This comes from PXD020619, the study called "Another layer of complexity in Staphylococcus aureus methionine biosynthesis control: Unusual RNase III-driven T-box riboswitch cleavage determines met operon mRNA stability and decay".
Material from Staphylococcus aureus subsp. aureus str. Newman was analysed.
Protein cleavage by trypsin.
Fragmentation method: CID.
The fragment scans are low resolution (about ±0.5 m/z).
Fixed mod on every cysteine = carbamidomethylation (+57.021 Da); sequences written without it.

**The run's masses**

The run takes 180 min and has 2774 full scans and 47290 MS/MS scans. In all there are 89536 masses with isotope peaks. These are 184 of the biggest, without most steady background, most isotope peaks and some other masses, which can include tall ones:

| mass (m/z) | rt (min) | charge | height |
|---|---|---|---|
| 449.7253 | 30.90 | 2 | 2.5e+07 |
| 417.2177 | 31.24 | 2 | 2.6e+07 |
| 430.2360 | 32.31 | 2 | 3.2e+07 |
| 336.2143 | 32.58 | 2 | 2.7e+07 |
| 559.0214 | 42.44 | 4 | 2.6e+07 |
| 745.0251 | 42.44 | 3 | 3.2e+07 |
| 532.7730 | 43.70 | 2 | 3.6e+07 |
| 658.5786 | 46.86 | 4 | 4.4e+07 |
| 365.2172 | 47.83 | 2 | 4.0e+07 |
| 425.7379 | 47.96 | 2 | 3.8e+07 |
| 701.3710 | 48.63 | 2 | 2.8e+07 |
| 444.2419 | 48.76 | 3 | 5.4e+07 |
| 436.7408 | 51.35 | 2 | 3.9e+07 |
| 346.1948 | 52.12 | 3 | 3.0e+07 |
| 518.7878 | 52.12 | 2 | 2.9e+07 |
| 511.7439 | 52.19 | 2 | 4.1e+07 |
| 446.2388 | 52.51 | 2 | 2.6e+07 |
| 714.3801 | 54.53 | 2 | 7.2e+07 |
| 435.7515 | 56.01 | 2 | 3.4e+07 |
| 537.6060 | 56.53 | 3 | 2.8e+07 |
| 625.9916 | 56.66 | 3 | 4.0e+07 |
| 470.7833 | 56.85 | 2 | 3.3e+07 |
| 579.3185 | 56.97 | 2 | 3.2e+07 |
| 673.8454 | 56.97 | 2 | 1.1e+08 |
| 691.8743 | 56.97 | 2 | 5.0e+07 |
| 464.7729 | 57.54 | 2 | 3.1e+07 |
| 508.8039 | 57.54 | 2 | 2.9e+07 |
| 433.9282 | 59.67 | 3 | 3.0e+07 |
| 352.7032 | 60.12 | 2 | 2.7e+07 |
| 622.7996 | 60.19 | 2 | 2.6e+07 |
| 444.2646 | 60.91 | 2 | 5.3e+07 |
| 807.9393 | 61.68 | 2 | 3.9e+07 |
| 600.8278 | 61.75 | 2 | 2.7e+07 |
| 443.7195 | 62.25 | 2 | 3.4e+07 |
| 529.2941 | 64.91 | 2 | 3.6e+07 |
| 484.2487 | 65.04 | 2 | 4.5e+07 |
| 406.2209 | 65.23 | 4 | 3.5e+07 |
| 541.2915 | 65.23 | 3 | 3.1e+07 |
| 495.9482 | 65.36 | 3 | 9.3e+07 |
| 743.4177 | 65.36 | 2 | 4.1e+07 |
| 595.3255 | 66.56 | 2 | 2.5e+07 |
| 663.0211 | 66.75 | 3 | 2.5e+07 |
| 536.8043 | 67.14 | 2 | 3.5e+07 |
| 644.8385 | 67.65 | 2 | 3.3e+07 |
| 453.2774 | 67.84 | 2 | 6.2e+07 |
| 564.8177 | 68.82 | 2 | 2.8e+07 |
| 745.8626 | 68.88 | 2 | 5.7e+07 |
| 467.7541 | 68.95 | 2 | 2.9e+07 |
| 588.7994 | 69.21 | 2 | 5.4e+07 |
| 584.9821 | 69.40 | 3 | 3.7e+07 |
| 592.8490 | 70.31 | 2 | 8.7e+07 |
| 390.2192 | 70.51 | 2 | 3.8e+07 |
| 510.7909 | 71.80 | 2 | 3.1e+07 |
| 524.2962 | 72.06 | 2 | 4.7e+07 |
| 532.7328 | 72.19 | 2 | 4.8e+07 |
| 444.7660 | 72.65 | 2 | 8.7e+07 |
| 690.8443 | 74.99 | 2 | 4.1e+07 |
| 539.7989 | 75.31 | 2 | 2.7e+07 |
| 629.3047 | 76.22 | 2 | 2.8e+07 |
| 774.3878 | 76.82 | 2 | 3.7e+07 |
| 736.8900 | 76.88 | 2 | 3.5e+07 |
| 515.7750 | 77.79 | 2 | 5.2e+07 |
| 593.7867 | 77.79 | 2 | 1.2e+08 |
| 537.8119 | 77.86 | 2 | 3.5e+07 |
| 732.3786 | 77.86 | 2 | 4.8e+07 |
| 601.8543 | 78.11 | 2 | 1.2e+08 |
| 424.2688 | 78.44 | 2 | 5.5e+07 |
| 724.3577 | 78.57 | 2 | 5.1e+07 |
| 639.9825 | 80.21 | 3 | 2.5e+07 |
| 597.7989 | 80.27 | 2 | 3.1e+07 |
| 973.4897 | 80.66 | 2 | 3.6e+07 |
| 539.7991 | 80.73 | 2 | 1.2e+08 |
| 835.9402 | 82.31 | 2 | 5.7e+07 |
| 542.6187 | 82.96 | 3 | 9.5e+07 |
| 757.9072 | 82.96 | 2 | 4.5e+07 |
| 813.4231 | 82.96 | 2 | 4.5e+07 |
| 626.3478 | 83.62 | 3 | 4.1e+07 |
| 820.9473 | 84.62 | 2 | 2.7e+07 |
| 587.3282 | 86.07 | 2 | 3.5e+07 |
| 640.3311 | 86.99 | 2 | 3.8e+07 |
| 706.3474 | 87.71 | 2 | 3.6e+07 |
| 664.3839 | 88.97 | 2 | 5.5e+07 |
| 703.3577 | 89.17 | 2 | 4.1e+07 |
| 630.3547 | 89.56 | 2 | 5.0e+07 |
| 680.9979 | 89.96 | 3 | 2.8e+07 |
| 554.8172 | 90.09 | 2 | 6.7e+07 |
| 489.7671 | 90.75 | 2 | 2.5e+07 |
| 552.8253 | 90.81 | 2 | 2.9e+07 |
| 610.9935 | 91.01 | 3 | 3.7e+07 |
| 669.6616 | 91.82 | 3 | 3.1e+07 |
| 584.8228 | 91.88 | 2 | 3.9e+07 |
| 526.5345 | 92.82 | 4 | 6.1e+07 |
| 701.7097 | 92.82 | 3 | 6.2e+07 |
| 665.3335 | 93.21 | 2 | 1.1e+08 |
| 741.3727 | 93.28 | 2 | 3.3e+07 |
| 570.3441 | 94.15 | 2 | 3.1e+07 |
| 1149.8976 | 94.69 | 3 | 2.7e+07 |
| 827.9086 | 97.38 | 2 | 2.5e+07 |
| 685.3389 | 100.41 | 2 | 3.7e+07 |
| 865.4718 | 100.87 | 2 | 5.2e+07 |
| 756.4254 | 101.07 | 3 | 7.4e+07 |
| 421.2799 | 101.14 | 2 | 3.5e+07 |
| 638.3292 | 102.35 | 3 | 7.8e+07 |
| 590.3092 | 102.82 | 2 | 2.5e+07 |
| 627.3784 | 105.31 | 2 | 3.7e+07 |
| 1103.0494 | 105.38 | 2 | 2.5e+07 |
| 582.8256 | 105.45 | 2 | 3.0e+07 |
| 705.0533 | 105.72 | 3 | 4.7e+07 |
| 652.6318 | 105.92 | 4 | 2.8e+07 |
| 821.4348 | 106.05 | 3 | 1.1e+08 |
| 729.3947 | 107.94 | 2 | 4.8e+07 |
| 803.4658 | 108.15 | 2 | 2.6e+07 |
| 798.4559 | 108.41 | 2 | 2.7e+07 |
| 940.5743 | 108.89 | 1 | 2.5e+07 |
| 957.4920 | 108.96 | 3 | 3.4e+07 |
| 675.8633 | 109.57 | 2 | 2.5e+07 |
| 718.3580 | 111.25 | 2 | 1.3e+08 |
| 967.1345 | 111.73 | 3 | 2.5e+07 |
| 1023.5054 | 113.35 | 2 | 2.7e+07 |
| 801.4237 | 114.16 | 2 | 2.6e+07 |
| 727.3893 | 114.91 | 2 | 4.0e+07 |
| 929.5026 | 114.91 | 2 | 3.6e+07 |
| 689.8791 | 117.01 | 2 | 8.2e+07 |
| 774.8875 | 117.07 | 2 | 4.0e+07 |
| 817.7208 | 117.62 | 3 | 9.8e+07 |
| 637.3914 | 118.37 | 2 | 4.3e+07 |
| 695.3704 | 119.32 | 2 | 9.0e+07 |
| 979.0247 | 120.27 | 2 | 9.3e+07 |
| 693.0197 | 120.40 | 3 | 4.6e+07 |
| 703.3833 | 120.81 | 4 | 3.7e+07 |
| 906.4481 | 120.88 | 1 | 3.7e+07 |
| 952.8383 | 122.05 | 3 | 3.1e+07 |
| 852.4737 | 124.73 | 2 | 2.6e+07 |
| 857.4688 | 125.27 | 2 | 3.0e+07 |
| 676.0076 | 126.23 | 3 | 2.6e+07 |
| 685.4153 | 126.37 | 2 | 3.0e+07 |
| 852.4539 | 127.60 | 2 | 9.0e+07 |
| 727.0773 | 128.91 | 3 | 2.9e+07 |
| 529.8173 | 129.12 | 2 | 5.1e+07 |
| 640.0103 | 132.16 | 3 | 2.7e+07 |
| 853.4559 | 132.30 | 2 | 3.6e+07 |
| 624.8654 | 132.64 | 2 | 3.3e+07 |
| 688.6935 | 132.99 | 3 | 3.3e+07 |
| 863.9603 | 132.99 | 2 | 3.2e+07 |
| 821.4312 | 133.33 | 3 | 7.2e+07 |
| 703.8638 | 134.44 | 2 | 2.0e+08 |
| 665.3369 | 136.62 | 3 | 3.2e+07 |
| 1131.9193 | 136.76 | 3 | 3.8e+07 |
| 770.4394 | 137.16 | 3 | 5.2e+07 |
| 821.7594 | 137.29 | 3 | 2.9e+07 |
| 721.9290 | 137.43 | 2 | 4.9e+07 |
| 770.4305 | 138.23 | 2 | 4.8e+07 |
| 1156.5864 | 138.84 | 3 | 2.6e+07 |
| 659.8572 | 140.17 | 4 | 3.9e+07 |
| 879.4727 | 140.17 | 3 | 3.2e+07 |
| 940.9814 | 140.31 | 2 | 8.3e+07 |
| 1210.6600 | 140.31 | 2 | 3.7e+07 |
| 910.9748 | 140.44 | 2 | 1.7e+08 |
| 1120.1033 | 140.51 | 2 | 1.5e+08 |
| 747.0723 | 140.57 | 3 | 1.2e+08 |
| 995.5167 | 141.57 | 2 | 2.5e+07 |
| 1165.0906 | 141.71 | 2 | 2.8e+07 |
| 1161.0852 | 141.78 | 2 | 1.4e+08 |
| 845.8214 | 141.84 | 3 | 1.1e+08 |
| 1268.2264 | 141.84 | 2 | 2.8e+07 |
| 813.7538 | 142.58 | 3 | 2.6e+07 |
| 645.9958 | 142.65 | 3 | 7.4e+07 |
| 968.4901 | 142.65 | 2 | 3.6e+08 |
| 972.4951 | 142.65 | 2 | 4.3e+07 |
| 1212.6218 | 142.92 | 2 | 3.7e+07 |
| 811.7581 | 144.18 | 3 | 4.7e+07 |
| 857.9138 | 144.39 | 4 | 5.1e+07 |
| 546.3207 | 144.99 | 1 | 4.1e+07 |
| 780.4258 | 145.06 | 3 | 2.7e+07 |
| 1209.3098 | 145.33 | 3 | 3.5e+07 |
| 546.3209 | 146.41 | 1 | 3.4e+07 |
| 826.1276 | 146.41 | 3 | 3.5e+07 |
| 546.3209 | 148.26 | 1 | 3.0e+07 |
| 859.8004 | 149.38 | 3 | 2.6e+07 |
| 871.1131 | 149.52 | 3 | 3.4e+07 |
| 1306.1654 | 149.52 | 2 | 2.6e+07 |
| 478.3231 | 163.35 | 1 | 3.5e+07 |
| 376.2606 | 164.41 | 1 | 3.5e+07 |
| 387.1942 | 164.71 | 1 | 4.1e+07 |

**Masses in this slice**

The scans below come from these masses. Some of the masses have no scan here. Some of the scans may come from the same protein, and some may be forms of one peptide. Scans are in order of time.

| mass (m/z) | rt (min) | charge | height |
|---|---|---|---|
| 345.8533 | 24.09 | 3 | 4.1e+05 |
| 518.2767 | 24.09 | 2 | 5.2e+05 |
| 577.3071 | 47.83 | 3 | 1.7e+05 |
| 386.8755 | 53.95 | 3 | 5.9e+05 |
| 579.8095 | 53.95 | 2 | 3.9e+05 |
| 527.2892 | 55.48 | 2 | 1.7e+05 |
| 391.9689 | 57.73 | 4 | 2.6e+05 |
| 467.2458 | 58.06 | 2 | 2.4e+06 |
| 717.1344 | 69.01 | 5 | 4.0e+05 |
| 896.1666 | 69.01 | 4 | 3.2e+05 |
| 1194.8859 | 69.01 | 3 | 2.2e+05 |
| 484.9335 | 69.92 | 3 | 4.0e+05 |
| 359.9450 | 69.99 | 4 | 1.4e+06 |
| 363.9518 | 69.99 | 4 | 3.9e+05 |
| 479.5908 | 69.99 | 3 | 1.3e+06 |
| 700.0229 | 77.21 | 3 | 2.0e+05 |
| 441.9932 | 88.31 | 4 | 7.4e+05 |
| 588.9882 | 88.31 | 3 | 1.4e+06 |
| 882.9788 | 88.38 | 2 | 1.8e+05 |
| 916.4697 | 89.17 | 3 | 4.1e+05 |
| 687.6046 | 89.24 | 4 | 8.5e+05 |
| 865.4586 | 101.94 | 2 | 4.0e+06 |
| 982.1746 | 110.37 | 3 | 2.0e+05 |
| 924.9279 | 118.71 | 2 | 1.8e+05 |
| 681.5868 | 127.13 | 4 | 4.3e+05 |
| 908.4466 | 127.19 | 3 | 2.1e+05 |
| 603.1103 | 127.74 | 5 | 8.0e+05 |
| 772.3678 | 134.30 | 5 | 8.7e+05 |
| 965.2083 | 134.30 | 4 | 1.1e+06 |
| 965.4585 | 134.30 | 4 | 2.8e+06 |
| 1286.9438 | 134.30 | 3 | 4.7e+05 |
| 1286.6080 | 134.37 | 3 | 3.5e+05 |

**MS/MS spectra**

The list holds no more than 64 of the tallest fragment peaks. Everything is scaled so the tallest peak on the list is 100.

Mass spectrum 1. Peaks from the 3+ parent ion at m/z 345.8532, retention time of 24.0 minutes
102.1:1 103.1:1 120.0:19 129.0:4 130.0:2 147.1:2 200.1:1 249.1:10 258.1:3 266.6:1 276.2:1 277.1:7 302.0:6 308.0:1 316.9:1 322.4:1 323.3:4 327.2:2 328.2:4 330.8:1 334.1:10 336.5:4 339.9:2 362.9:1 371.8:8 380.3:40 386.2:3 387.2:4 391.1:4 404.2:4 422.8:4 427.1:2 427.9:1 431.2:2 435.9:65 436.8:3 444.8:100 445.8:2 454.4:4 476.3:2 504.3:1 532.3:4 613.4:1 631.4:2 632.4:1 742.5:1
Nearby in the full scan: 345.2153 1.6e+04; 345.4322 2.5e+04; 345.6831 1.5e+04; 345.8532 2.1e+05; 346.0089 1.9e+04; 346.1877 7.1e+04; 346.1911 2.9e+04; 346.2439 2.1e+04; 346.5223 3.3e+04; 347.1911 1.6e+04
Explained peaks:
y1 147.1
y3 404.2
y4 532.3
y5^2+ 323.3
y6^2+ 380.3
y7^2+ 444.8
b2 277.1
b3 391.1
y1-H2O 129.0
y3-H2O 386.2
y3-NH3 387.2
y7-H2O^2+ 435.9
a2 249.1
b6-H2O^2+ or y6-NH3^2+ 371.8
imm F 120.0
Rank 1: FENLKQEK 99%

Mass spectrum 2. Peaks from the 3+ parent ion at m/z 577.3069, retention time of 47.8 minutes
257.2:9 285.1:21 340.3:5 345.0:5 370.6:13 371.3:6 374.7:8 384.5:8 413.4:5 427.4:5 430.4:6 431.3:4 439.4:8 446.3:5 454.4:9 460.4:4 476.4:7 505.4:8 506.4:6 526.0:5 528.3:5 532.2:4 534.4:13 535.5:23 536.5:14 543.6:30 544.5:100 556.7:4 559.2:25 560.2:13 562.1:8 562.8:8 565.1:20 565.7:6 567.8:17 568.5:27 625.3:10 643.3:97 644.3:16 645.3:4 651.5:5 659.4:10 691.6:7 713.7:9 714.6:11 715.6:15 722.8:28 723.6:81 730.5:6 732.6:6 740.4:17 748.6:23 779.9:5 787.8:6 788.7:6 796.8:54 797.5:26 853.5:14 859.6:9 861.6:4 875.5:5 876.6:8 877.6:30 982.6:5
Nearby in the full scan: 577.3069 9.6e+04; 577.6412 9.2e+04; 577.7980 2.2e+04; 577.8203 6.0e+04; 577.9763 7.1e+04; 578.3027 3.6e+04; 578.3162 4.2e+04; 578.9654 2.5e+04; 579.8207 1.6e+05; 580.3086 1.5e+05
Explained peaks:
y4 454.4
y6 691.6
y7 748.6
y8 877.6
y8^2+ 439.4
y10^2+ 544.5
y12^2+ 651.5
y14^2+ 723.6
y15^2+ 796.8
b2 285.1
b5 528.3
b6 643.3
b7 740.4
b8 853.5
b8^2+ 427.4
b9 982.6
y3-NH3 340.3
y7-H2O 730.5
y8-H2O 859.6
y10-H2O^2+ 535.5
y14-H2O^2+ 714.6
b6-H2O 625.3
a2 257.2
b6 isotope 644.3
Rank 1: HFGSVDPIEGTK[+8.0142]PTTK[+8.0142] 99%

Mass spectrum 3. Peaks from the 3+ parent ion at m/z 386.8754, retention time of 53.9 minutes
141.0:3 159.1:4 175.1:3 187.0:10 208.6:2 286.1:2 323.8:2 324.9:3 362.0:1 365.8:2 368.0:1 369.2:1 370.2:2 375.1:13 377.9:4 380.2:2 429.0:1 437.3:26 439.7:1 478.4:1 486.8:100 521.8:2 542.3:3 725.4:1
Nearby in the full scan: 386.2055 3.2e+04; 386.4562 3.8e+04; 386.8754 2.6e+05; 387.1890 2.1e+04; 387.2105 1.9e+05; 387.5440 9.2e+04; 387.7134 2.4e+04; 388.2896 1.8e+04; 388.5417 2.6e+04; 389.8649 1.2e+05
Explained peaks:
y1 175.1
y3^2+ 208.6
y5^2+ 323.8
y6^2+ 380.2
y7^2+ 437.3
y8^2+ 486.8
y8^3+ 324.9
b2 187.0
y9-H2O^2+ 542.3
a2 159.1
Rank 1: GEVNIDDLKR 99%

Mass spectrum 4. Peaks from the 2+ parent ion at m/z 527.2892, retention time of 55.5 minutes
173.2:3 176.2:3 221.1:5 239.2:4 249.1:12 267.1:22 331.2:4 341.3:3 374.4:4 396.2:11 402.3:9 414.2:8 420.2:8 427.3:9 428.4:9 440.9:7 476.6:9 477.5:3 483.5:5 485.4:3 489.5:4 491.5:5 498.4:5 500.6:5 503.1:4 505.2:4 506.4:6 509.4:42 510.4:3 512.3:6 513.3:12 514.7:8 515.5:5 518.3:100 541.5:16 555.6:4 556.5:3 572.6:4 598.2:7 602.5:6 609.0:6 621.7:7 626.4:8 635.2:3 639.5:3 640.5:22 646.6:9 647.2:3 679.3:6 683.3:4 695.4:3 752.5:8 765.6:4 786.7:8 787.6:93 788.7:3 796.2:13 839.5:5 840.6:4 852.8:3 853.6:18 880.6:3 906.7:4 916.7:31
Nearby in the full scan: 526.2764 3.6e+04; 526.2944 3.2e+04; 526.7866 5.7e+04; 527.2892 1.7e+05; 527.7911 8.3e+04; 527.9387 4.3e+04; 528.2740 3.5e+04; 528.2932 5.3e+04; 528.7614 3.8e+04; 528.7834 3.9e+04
Explained peaks:
y3 341.3
y4 428.4
y5 541.5
y6 640.5
y7 787.6
y8 916.7
b2 267.1
b4 513.3
b5 626.4
b2-H2O 249.1
b3-H2O 396.2
b7-H2O 752.5
a2 239.2
a4 485.4
precursor-H2O^2+ 518.3
y7 isotope 788.7
Rank 1: HEFVLSGVR[+10.0083] 99%

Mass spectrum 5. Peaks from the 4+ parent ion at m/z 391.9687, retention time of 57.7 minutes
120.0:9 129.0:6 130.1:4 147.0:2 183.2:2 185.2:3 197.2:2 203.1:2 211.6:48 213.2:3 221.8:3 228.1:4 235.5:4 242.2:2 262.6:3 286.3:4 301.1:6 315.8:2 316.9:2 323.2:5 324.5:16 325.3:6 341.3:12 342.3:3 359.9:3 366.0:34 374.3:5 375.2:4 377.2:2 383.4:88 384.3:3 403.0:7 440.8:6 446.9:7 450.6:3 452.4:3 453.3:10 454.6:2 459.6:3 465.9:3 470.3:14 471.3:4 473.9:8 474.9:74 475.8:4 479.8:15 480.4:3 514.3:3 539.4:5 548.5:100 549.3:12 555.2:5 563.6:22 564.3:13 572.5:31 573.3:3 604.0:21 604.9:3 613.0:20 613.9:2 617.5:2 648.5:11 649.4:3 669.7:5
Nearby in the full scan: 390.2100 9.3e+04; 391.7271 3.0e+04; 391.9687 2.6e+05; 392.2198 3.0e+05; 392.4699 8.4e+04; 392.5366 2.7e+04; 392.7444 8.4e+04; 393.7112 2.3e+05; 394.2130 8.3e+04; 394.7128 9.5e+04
Explained peaks:
y1 147.0
y3^2+ 211.6
y5 648.5
y7^2+ 474.9
y8^2+ 548.5
y8^3+ 366.0
y9^2+ 613.0
y11^3+ 479.8
b2 228.1
b3 341.3
b4 470.3
b5 617.5
b9^2+ 572.5
y9-H2O^2+ 604.0
b4-NH3 453.3
imm F 120.0
b4 isotope 471.3
y5 isotope 649.4
Rank 1: KVLEFYHPEFKK 99%

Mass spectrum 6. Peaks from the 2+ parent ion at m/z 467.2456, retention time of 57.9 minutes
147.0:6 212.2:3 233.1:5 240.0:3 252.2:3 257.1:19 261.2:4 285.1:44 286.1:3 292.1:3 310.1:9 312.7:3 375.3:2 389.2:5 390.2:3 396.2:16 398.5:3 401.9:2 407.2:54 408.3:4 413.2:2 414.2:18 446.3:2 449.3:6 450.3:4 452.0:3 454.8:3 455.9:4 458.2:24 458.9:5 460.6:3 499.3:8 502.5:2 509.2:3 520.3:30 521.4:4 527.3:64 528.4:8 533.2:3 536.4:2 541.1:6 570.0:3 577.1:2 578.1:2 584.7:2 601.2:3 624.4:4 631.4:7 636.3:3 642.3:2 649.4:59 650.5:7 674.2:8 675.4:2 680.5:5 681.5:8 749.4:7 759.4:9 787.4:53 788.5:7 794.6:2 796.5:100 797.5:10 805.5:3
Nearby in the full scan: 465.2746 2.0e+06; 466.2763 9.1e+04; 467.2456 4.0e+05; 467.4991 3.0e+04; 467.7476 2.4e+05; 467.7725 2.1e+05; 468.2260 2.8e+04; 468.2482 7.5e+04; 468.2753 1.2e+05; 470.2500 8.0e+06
Explained peaks:
y2 310.1
y3 407.2
y4 520.3
y5 649.4
y6 796.5
b2 285.1
b3 414.2
b4 527.3
b5 624.4
b6 787.4
y3-H2O 389.2
y5-H2O 631.4
b3-H2O 396.2
a2 257.1
a4 499.3
a6 759.4
precursor-H2O^2+ 458.2
y3 isotope 408.3
y4 isotope 521.4
b4 isotope 528.4
y5 isotope 650.5
b6 isotope 788.5
y6 isotope 797.5
Rank 1: HFEIPYK 99%

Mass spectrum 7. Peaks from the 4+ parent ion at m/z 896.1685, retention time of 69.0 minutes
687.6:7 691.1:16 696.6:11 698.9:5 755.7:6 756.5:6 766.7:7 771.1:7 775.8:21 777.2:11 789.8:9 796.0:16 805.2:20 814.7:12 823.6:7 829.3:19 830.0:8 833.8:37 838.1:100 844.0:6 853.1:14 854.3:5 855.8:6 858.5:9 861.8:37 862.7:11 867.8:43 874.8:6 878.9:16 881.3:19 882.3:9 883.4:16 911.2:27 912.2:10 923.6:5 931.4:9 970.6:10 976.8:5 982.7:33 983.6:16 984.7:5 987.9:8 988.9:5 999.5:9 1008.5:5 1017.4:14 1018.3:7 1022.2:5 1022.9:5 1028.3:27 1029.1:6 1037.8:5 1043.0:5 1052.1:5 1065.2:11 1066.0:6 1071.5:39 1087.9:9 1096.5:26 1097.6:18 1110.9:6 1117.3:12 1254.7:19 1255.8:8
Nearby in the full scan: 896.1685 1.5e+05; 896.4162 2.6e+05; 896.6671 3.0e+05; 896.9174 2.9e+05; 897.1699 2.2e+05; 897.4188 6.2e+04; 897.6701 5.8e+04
Explained peaks:
y8 814.7
y10 982.7
y13 1254.7
y14^2+ 696.6
y19^2+ 931.4
y20^2+ 987.9
b12^2+ 691.1
b14^2+ 805.2
b15^2+ 861.8
b16^2+ 911.2
b18^2+ 1017.4
b24^3+ 867.8
y10 isotope 983.6
y13 isotope 1255.8
Rank 1: AYHENNGEGHRDEVIVPDSAHGTNPASASFAGFK 90%

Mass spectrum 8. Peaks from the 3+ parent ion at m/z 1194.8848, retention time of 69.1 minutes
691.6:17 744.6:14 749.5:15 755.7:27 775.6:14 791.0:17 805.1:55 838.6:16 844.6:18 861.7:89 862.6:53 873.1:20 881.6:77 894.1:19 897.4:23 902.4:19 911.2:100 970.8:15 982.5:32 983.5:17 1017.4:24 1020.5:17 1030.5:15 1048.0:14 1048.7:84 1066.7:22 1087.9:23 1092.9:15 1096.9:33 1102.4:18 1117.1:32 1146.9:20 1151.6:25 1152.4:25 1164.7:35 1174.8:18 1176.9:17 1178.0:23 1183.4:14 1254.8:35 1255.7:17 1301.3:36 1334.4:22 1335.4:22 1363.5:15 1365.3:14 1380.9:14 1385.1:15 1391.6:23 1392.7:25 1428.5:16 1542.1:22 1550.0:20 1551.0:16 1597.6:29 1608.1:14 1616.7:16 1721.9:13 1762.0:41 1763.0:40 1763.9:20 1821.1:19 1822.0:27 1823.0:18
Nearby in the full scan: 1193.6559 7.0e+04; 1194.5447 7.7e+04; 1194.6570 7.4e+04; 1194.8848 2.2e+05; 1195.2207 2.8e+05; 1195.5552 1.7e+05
Compared with scan 7, this peptide measures about 0.99 Da heavier. The peaks in common include that scan's b12^2+, y10 and y13.
Explained peaks:
y10 982.5
y13 1254.8
y14 1391.6
y16 1550.0
y16^2+ 775.6
y18 1762.0
y18^2+ 881.6
y26^2+ 1334.4
y30^2+ 1542.1
y32^3+ 1117.1
b12^2+ 691.6
b16 1822.0
b24^2+ 1301.3
b26^2+ 1385.1
b20-H2O^2+ 1087.9
b31-H2O^2+ 1608.1
b20^2+ or y11 1096.9
y10 isotope 983.5
y13 isotope 1255.7
y14 isotope 1392.7
y16 isotope 1551.0
y18 isotope 1763.0
b16 isotope 1823.0
Rank 1: AYHENN[+0.9840]GEGHRDEVIVPDSAHGTNPASASFAGFK 70%; or AYHEN[+0.9840]NGEGHRDEVIVPDSAHGTNPASASFAGFK 15%

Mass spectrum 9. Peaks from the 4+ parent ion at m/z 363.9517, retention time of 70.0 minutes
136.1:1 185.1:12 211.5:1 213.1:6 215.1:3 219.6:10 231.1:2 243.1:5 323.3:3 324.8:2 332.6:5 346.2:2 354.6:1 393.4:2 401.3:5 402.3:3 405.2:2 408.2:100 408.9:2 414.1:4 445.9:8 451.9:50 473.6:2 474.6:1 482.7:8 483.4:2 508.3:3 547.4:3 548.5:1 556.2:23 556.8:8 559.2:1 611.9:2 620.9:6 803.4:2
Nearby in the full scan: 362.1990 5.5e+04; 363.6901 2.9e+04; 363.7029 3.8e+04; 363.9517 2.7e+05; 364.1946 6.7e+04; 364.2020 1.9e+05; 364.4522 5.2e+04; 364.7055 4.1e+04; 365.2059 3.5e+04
Explained peaks:
y3^2+ 219.6
y5^2+ 332.6
y6^2+ 401.3
y7^2+ 482.7
y8^2+ 556.2
y9^2+ 620.9
y10^3+ 451.9
b2 213.1
b8^2+ 508.3
y8-H2O^2+ 547.4
y9-H2O^2+ 611.9
y9-H2O^3+ 408.2
y10-H2O^3+ 445.9
a2 185.1
Rank 1: VLEFYHPEFK[+8.0142]K[+8.0142] 99%

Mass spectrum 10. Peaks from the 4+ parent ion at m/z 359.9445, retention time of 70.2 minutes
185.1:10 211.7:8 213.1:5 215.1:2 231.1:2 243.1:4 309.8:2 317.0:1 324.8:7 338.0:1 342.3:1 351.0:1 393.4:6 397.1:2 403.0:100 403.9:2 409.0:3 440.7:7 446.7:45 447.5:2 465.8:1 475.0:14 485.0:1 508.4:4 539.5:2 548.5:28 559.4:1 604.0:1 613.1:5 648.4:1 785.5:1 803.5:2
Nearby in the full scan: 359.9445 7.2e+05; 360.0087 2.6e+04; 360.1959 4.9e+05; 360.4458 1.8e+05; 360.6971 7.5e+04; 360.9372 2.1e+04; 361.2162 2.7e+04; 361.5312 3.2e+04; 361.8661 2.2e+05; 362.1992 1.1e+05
Relative to scan 9, this peptide measures about 16.03 Da lighter. Recurring here: that scan's b2 and b8^2+. Moved by the same mass, divided by the ion's charge: that scan's y3^2+ to 211.7, y5^2+ to 324.8, y6^2+ to 393.4, y7^2+ to 475.0, y8^2+ to 548.5.
Explained peaks:
y3^2+ 211.7
y5 648.4
y5^2+ 324.8
y6^2+ 393.4
y7^2+ 475.0
y8^2+ 548.5
y9^2+ 613.1
y9^3+ 409.0
y10^3+ 446.7
b2 213.1
b8^2+ 508.4
y9-H2O^3+ 403.0
a2 185.1
Rank 1: VLEFYHPEFKK 99%

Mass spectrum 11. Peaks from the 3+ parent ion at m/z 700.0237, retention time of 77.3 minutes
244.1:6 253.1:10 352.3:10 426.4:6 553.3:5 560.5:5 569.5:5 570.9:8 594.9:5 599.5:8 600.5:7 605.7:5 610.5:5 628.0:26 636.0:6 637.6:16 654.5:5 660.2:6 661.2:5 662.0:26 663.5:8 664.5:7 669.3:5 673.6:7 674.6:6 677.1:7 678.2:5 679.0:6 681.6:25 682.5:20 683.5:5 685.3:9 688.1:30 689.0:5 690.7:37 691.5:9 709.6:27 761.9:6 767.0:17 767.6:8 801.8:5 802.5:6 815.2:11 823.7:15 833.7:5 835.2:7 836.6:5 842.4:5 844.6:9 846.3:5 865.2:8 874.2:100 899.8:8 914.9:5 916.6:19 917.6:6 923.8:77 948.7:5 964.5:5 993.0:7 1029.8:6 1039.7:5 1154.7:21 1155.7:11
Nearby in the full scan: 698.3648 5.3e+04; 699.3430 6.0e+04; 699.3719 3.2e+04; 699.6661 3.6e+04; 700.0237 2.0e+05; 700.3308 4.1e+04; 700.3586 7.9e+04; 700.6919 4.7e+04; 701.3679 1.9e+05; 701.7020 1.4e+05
Explained peaks:
y5 673.6
y6 802.5
y8 916.6
y9 1029.8
y11^2+ 628.0
y12^2+ 709.6
y13^2+ 767.0
y14^2+ 823.7
y15^2+ 874.2
y16^2+ 923.8
y17^3+ 662.0
b2 253.1
b3 352.3
b6 681.6
b7 844.6
b6-H2O 663.5
y8 isotope 917.6
Rank 1: DHVTLDYPQLGGEQELKR 99%

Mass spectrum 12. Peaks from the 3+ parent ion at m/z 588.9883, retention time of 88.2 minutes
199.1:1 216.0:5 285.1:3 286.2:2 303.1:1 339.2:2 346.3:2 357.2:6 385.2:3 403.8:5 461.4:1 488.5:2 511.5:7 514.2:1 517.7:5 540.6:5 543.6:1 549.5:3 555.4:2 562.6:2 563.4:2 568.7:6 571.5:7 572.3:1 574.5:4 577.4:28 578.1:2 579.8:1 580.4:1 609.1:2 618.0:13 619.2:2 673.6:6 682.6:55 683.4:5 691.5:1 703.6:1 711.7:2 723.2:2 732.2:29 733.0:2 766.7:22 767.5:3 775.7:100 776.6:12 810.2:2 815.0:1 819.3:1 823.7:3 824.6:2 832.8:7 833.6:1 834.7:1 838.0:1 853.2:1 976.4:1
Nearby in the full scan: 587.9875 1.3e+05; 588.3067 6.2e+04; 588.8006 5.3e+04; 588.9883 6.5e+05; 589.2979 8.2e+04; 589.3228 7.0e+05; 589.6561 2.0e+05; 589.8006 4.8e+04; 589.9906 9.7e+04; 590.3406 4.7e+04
Explained peaks:
y6^2+ 403.8
y9^2+ 574.5
y10^2+ 618.0
y11^2+ 682.6
y13^2+ 775.7
y14^2+ 832.8
b2 216.0
b14^2+ 810.2
y13-H2O^2+ 766.7
b4-NH3 385.2
b7-H2O^2+ 357.2
y12^2+ or b13^2+ 732.2
Rank 1: TNSVESLLDDKFIRK 99%

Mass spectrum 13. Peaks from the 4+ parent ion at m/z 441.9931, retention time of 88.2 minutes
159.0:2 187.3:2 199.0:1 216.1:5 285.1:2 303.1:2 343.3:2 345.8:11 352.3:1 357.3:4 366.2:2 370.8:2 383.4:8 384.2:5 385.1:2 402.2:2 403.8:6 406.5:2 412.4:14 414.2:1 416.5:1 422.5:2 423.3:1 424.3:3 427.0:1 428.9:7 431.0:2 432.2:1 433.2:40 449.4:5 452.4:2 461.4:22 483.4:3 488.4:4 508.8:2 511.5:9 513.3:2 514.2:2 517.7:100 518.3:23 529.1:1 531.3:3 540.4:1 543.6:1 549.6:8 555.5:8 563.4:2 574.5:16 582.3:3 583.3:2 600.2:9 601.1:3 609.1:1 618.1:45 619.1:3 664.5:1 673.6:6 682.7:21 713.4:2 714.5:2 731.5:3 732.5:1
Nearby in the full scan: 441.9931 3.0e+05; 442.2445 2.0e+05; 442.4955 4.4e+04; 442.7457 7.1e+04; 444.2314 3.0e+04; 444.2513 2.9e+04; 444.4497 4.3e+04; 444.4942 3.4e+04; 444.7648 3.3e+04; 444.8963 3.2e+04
The same neutral mass as scan 12, at another charge and at about the same time. Recurring here: that scan's b2, y6^2+, y9^2+, y10^2+ and y11^2+.
Explained peaks:
y6^2+ 403.8
y7^2+ 461.4
y8^3+ 345.8
y9^2+ 574.5
y10^2+ 618.1
y10^3+ 412.4
y11^2+ 682.7
y14^3+ 555.5
b2 216.1
b4 402.2
b5 531.3
b7 731.5
y13-H2O^3+ 511.5
y14-H2O^3+ 549.6
b6-H2O 600.2
b7-H2O 713.4
b7-H2O^2+ 357.3
y8^2+ or y13^3+ 517.7
b6-H2O isotope 601.1
b7 isotope 732.5
Rank 1: TNSVESLLDDKFIRK 99%

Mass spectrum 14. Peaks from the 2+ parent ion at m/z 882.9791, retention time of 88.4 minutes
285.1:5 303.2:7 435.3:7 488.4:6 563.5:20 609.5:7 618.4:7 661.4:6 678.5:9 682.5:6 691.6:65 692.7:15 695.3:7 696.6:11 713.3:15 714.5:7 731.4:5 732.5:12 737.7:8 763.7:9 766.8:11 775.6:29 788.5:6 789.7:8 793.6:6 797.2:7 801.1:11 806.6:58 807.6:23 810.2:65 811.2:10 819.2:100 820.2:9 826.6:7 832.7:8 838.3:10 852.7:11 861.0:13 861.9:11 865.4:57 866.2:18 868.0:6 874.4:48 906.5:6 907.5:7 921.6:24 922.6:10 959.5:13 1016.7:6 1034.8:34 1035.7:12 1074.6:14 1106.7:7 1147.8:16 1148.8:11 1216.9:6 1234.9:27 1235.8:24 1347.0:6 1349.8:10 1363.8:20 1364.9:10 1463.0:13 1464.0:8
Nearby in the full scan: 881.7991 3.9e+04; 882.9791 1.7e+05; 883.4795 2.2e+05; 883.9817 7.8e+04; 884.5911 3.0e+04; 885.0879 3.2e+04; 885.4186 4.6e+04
Same neutral mass as scan 12, at another charge and at about the same time. The peaks in common include scan 12's b14^2+, y11^2+, y13^2+ and y14^2+.
Explained peaks:
y4 563.5
y5 691.6
y6 806.6
y7 921.6
y8 1034.8
y9 1147.8
y10 1234.9
y11 1363.8
y11^2+ 682.5
y12 1463.0
y13^2+ 775.6
y14^2+ 832.7
b3 303.2
b6 618.4
b7 731.4
b9 959.5
b10 1074.6
b12 1349.8
b14^2+ 810.2
y8-H2O 1016.7
y10-H2O 1216.9
y11-NH3 1347.0
y13-H2O^2+ 766.8
b3-H2O 285.1
b8-H2O 826.6
precursor-H2O^2+ 874.4
y5 isotope 692.7
y6 isotope 807.6
y7 isotope 922.6
y8 isotope 1035.7
y9 isotope 1148.8
y10 isotope 1235.8
y11 isotope 1364.9
y12 isotope 1464.0
Rank 1: TNSVESLLDDKFIRK 99%

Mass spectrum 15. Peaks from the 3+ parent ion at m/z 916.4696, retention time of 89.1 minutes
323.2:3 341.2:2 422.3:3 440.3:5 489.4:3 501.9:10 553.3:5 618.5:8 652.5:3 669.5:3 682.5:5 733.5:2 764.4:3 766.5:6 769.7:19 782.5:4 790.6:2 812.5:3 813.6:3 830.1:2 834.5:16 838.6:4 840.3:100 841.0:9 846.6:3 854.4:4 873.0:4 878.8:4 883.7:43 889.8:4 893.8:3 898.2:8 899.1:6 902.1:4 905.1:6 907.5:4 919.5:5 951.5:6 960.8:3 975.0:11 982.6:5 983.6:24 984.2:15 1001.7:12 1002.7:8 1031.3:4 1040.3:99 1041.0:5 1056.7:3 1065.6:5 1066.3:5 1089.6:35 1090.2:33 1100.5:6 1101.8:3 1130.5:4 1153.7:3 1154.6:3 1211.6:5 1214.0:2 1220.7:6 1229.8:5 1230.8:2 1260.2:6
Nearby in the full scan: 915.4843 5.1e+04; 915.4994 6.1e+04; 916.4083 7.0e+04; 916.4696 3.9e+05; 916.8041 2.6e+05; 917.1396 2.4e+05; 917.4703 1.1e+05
Explained peaks:
y5 489.4
y6 618.5
y7 733.5
y8 846.6
y9^2+ 501.9
y14^2+ 766.5
y16^2+ 883.7
y18^2+ 983.6
y19^2+ 1040.3
y20^2+ 1089.6
y21^2+ 1153.7
y21^3+ 769.7
y23^3+ 840.3
b6 669.5
b7 782.5
b9 982.6
b17^2+ 951.5
b19^2+ 1065.6
y10-NH3 1100.5
b7-H2O 764.4
Rank 1: NDPDKVLEAPHTTVIDRLDEATAAR 99%

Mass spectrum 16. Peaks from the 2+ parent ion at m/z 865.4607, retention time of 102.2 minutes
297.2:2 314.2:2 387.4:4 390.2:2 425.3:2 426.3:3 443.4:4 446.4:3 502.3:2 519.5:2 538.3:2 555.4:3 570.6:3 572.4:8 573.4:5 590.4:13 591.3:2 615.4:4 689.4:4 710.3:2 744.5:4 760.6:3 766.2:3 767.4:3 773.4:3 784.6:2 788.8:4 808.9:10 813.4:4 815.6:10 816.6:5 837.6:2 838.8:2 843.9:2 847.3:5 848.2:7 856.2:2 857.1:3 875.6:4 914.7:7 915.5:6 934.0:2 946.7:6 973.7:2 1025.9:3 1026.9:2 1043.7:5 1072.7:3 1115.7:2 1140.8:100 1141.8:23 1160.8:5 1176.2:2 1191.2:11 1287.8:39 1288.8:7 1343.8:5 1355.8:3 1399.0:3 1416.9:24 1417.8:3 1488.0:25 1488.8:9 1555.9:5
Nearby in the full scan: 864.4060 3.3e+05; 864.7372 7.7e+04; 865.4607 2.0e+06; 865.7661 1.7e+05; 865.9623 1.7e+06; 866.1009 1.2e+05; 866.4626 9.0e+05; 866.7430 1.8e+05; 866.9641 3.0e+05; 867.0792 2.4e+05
Explained peaks:
y3 387.4
y5 615.4
y6 744.5
y7 815.6
y8 914.7
y9 1043.7
y10 1140.8
y11 1287.8
y12 1416.9
y13 1488.0
y14^2+ 808.9
b3 314.2
b4 443.4
b5 590.4
b7 816.6
b10 1115.7
b12 1343.8
b14 1555.9
y12-H2O 1399.0
b3-NH3 297.2
b4-H2O 425.3
b4-NH3 426.3
b5-H2O 572.4
b5 isotope 591.3
y10 isotope 1141.8
y11 isotope 1288.8
y12 isotope 1417.8
y13 isotope 1488.8
Rank 1: NKAEFPEVAELDLVR 99%

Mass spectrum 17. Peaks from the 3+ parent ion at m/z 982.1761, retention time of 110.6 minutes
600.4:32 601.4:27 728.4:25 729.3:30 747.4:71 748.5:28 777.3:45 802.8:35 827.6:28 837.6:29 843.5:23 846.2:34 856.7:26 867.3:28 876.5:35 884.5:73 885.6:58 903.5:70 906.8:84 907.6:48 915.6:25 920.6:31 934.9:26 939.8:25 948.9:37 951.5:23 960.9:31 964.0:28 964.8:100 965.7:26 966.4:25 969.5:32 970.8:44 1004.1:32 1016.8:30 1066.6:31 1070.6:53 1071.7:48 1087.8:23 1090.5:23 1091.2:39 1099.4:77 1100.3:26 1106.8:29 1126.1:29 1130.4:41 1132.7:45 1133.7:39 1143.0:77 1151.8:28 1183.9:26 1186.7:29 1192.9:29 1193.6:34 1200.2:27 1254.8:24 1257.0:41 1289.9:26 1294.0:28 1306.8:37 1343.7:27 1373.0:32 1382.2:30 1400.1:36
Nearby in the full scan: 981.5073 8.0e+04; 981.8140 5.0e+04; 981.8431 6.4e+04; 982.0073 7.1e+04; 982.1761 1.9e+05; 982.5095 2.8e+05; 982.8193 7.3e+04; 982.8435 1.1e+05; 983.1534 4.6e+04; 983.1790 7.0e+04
Explained peaks:
y7 747.4
y8 876.5
y15^2+ 777.3
b18^2+ 948.9
b21^2+ 1099.4
b22^2+ 1143.0
b24^2+ 1257.0
y23-H2O^2+ 1186.7
y7 isotope 748.5
Rank 1: QIAQLLGADTHEIIFTSGATESNNTAIK with an M+1 precursor 30%

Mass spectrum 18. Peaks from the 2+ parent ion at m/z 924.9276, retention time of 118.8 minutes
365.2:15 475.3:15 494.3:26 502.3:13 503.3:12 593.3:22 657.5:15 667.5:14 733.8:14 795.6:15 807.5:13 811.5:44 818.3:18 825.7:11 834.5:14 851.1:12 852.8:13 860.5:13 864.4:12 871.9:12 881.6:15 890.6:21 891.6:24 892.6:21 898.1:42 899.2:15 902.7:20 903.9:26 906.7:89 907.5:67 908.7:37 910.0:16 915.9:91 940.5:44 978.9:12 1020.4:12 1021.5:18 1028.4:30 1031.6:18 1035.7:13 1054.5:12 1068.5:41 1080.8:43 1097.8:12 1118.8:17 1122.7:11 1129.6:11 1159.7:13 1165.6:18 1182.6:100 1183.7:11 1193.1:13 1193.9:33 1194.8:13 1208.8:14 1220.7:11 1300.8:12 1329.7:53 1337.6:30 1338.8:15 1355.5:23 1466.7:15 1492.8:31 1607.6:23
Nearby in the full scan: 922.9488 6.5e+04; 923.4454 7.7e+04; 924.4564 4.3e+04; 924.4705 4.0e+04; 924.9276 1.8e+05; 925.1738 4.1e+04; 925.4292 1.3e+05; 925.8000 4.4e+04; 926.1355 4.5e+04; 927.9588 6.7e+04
Explained peaks:
y3 365.2
y4 494.3
y5 593.3
y7 811.5
y8 940.5
y9 1068.5
y10 1182.6
y11 1329.7
y12 1492.8
y13 1607.6
b5 667.5
b11 1355.5
y10-NH3 1165.6
b4-H2O 502.3
b8-H2O 1020.4
b8-NH3 1021.5
b11-H2O 1337.6
b12-H2O 1466.7
precursor-H2O^2+ 915.9
y10 isotope 1183.7
b11-H2O isotope 1338.8
Rank 1: QLDYFNQESMVEAFK 99%

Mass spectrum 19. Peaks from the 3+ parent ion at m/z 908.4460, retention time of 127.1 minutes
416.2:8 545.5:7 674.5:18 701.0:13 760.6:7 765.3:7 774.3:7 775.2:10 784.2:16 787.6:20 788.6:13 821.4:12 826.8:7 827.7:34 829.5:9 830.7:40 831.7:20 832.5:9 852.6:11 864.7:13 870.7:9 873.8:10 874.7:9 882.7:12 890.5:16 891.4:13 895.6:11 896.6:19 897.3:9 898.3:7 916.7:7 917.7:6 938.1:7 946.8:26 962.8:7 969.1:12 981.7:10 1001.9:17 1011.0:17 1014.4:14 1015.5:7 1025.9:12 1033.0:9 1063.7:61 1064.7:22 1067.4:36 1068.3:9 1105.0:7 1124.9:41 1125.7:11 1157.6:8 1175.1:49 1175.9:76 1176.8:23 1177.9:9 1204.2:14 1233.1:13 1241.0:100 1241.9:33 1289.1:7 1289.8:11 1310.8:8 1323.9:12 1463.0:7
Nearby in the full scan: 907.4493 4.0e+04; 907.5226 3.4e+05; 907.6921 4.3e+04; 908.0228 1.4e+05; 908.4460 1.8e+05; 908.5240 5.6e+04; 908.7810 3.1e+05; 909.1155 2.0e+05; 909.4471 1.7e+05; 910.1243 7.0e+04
Explained peaks:
y4 416.2
y5 545.5
y6 674.5
y7 787.6
y8 916.7
y9 1063.7
y11 1323.9
y14^2+ 852.6
y16^2+ 946.8
y17^2+ 1011.0
y18^2+ 1067.4
y19^2+ 1124.9
y20^2+ 1175.1
y21^2+ 1241.0
y21^3+ 827.7
y22^3+ 870.7
b10 1157.6
b12^2+ 701.0
b13^2+ 774.3
b14^2+ 830.7
b16^2+ 969.1
b17^2+ 1025.9
b20^2+ 1204.2
b22^2+ 1289.1
b15-H2O^2+ 895.6
y13^2+ or y20^3+ 784.2
y7 isotope 788.6
y9 isotope 1064.7
Rank 1: NEMTDLQSTHKDFLFEIEEVGIK 99%

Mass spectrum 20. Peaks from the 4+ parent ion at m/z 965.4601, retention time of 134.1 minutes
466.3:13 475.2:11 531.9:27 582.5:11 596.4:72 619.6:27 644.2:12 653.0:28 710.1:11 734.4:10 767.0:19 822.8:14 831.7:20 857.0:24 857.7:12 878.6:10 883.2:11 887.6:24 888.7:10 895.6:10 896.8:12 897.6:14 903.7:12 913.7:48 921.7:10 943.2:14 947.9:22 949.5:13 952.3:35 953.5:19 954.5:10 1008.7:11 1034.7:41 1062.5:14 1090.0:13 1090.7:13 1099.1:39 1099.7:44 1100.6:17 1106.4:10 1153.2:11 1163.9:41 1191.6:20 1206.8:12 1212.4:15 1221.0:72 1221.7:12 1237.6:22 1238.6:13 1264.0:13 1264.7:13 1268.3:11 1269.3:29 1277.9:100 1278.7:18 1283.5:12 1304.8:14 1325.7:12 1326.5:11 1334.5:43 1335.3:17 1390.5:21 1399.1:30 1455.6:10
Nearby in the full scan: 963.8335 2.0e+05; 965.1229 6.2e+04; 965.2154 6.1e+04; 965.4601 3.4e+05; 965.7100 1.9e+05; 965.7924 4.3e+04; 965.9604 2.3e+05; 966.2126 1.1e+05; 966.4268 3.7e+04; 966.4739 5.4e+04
Explained peaks:
y3 466.3
y7 921.7
y14^2+ 857.0
y15^2+ 913.7
y17^2+ 1034.7
y18^2+ 1099.1
y19^2+ 1163.9
y20^2+ 1221.0
y21^2+ 1277.9
y22^2+ 1334.5
y23^2+ 1399.1
y24^2+ 1455.6
b6 734.4
b8 949.5
b8^2+ 475.2
b9 1062.5
b9^2+ 531.9
b10 1191.6
b10^2+ 596.4
b11^2+ 653.0
b13^2+ 767.0
b14^2+ 831.7
Rank 1: TEHNHDSQLEINNEEELLTLFDEEGNEVLYRK with an M+1 precursor 70%; or TEHNHDSQLEINN[+0.9840]EEELLTLFDEEGNEVLYRK 5%; or TEHNHDSQLEINNEEELLTLFDEEGN[+0.9840]EVLYRK 5%

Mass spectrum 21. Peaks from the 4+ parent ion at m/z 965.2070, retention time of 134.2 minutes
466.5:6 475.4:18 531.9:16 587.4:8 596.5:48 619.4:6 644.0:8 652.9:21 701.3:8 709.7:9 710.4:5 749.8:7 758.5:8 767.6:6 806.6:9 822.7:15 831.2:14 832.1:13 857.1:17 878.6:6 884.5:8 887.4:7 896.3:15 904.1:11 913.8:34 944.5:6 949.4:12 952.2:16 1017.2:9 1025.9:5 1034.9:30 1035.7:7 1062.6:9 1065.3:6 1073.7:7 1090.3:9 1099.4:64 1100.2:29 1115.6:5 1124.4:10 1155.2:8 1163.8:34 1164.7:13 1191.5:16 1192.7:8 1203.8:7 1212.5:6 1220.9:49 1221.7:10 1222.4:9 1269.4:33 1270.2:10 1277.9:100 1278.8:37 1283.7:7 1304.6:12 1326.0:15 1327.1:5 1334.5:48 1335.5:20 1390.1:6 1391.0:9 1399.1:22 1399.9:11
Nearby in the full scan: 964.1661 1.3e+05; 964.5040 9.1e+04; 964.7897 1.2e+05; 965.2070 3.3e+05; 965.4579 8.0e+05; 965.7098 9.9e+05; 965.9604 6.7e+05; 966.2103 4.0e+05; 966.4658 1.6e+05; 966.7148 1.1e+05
Explained peaks:
y13^2+ 806.6
y14^2+ 857.1
y15^2+ 913.8
y17^2+ 1034.9
y18^2+ 1099.4
y19^2+ 1163.8
y20^2+ 1220.9
y21^2+ 1277.9
y22^2+ 1334.5
y23^2+ 1399.1
b5 619.4
b8 949.4
b8^2+ 475.4
b9 1062.6
b9^2+ 531.9
b10 1191.5
b10^2+ 596.5
b11 1304.6
b11^2+ 652.9
b17^2+ 1017.2
b18^2+ 1073.7
b19^2+ 1124.4
b10 isotope 1192.7
Rank 1: TEHNHDSQLEINNEEELLTLFDEEGNEVLYRK 90%

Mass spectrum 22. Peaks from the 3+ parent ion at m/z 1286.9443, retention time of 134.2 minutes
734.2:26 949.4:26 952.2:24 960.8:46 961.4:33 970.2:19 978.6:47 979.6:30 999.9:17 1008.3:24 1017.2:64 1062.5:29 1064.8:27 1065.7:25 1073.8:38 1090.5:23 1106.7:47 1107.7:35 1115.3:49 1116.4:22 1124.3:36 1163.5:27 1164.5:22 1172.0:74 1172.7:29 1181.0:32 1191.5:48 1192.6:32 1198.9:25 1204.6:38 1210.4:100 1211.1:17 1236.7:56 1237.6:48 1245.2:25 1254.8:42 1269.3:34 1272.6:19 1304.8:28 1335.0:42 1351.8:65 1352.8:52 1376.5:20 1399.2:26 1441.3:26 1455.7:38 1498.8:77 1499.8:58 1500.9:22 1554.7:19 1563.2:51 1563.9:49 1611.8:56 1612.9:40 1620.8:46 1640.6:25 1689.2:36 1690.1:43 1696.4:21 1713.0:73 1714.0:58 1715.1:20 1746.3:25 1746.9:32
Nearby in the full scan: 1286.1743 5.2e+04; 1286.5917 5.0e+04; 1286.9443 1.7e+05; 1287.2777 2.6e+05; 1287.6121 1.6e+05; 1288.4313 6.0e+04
Relative to scan 21, the neutral mass is about 1.01 Da heavier. Recurring here: that scan's b8, b9, b10, b18^2+, y22^2+ and y23^2+.
Explained peaks:
y8 978.6
y10 1236.7
y11 1351.8
y12 1498.8
y13 1611.8
y14 1713.0
y16^2+ 970.2
y22^2+ 1335.0
y23^2+ 1399.2
y24^2+ 1455.7
y26^2+ 1563.2
y27^2+ 1620.8
y28^2+ 1689.2
y29^2+ 1746.3
y30^3+ 1210.4
b6 734.2
b8 949.4
b9 1062.5
b10 1191.5
b18^2+ 1073.8
b20^2+ 1181.0
b21^2+ 1254.8
b23^2+ 1376.5
b24^2+ 1441.3
b28^2+ 1640.6
b16-H2O^2+ 952.2
y19^2+ or a10 1163.5
y8 isotope 979.6
b10 isotope 1192.6
y10 isotope 1237.6
y11 isotope 1352.8
y12 isotope 1499.8
y13 isotope 1612.9
y14 isotope 1714.0
Rank 1: TEHNHDSQLEINN[+0.9840]EEELLTLFDEEGNEVLYRK 65%; or TEHNHDSQLEIN[+0.9840]NEEELLTLFDEEGNEVLYRK 25%

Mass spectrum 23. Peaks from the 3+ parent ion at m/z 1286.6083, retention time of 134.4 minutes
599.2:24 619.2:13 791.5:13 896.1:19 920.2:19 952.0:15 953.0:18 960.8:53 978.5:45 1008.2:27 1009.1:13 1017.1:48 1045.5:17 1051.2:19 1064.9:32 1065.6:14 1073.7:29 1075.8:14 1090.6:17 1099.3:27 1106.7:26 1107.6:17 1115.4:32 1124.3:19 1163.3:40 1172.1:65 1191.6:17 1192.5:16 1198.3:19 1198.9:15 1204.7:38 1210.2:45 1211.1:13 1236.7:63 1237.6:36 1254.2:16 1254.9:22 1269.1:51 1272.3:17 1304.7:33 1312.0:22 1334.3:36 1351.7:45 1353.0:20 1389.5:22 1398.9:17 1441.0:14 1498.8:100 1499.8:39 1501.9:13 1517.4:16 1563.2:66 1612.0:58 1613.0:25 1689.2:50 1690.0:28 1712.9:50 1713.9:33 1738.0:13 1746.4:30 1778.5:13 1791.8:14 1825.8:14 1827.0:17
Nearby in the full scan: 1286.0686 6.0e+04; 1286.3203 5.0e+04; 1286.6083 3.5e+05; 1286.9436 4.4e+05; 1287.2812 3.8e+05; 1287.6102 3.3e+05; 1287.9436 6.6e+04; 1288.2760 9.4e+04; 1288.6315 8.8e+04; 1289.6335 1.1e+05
The same neutral mass as scan 21, at another charge and at about the same time. The peaks in common include that scan's b10, b11, b17^2+, b18^2+, b19^2+, y18^2+, y22^2+ and y23^2+.
Explained peaks:
y8 978.5
y9 1107.6
y10 1236.7
y11 1351.7
y12 1498.8
y14 1712.9
y18^2+ 1099.3
y22^2+ 1334.3
y23^2+ 1398.9
y26^2+ 1563.2
y28^2+ 1689.2
y30^3+ 1210.2
b5 619.2
b10 1191.6
b11 1304.7
b15^2+ 896.1
b17^2+ 1017.1
b18^2+ 1073.7
b19^2+ 1124.3
b21^2+ 1254.2
b22^2+ 1312.0
b24^2+ 1441.0
b30^2+ 1778.5
b9-NH3 1045.5
b17-H2O^2+ 1008.2
b26-H2O^2+ 1517.4
b16^2+ or b24^3+ 960.8
b10 isotope 1192.5
y10 isotope 1237.6
y12 isotope 1499.8
y14 isotope 1713.9
Rank 1: TEHNHDSQLEINNEEELLTLFDEEGNEVLYRK 99%

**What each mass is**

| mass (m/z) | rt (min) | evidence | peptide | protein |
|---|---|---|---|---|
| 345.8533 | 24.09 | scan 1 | FENLKQEK | gcvPB |
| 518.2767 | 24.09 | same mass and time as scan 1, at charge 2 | FENLKQEK | gcvPB |
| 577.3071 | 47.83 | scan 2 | HFGSVDPIEGTK[+8.0142]PTTK[+8.0142] | folE2 |
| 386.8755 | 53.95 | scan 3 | GEVNIDDLKR | gcvPB |
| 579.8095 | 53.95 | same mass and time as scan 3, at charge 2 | GEVNIDDLKR | gcvPB |
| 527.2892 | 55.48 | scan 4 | HEFVLSGVR[+10.0083] | gcvPB |
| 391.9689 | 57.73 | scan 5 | KVLEFYHPEFKK | NWMN_1516 |
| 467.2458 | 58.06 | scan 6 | HFEIPYK | gcvPB |
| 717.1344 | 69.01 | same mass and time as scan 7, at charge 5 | AYHENNGEGHRDEVIVPDSAHGTNPASASFAGFK | gcvPB |
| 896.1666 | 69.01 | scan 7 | AYHENNGEGHRDEVIVPDSAHGTNPASASFAGFK | gcvPB |
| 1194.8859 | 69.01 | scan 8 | AYHENN[+0.9840]GEGHRDEVIVPDSAHGTNPASASFAGFK (site uncertain) | gcvPB |
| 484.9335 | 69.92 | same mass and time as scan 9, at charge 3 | VLEFYHPEFK[+8.0142]K[+8.0142] | NWMN_1516 |
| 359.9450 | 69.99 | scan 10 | VLEFYHPEFKK | NWMN_1516 |
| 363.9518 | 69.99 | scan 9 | VLEFYHPEFK[+8.0142]K[+8.0142] | NWMN_1516 |
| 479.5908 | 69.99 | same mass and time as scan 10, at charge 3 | VLEFYHPEFKK | NWMN_1516 |
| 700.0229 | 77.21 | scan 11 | DHVTLDYPQLGGEQELKR | cysteine desulfurase (A0A0H3KD37) |
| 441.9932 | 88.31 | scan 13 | TNSVESLLDDKFIRK | gcvPB |
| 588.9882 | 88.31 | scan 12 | TNSVESLLDDKFIRK | gcvPB |
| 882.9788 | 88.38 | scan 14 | TNSVESLLDDKFIRK | gcvPB |
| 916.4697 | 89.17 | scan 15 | NDPDKVLEAPHTTVIDRLDEATAAR | gcvPB |
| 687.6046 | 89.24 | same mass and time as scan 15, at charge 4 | NDPDKVLEAPHTTVIDRLDEATAAR | gcvPB |
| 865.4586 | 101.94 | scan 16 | NKAEFPEVAELDLVR | gcvPB |
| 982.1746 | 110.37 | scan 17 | QIAQLLGADTHEIIFTSGATESNNTAIK with an M+1 precursor (only a guess) | cysteine desulfurase (A0A0H3KD37), if the peptide is right |
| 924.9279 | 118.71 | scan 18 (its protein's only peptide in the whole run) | QLDYFNQESMVEAFK | Uncharacterized protein (A0A0H3K6Z2) (rests on one peptide) |
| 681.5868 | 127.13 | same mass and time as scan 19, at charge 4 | NEMTDLQSTHKDFLFEIEEVGIK | folE2 |
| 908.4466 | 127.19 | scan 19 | NEMTDLQSTHKDFLFEIEEVGIK | folE2 |
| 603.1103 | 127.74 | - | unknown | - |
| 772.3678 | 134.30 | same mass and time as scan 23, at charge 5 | TEHNHDSQLEINNEEELLTLFDEEGNEVLYRK | NWMN_1516 |
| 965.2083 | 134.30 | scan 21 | TEHNHDSQLEINNEEELLTLFDEEGNEVLYRK | NWMN_1516 |
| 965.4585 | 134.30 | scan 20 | TEHNHDSQLEINNEEELLTLFDEEGNEVLYRK with an M+1 precursor (modification uncertain) | NWMN_1516 |
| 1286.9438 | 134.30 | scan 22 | TEHNHDSQLEINN[+0.9840]EEELLTLFDEEGNEVLYRK (site uncertain) | NWMN_1516 |
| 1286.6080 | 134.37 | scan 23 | TEHNHDSQLEINNEEELLTLFDEEGNEVLYRK | NWMN_1516 |

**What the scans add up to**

- Scans 1, 3, 4, 6, 7, 8, 12, 13, 14, 15 and 16: 8 peptides of Probable glycine dehydrogenase (decarboxylating) subunit 2 (gcvPB, A6QH79). These scans cover residues 29-58, 153-186, 196-205, 370-376, 381-389, 453-477 and 483-490 of its 490 residues.
- Scans 2 and 19: 2 peptides of GTP cyclohydrolase FolE2 (folE2, A6QEL9). These scans cover residues 15-53 of its 292 residues.
- Scans 5, 9, 10, 20, 21, 22 and 23: 3 peptides of UPF0473 protein NWMN_1516 (NWMN_1516, A6QHF6). These scans cover residues 2-44 of its 102 residues.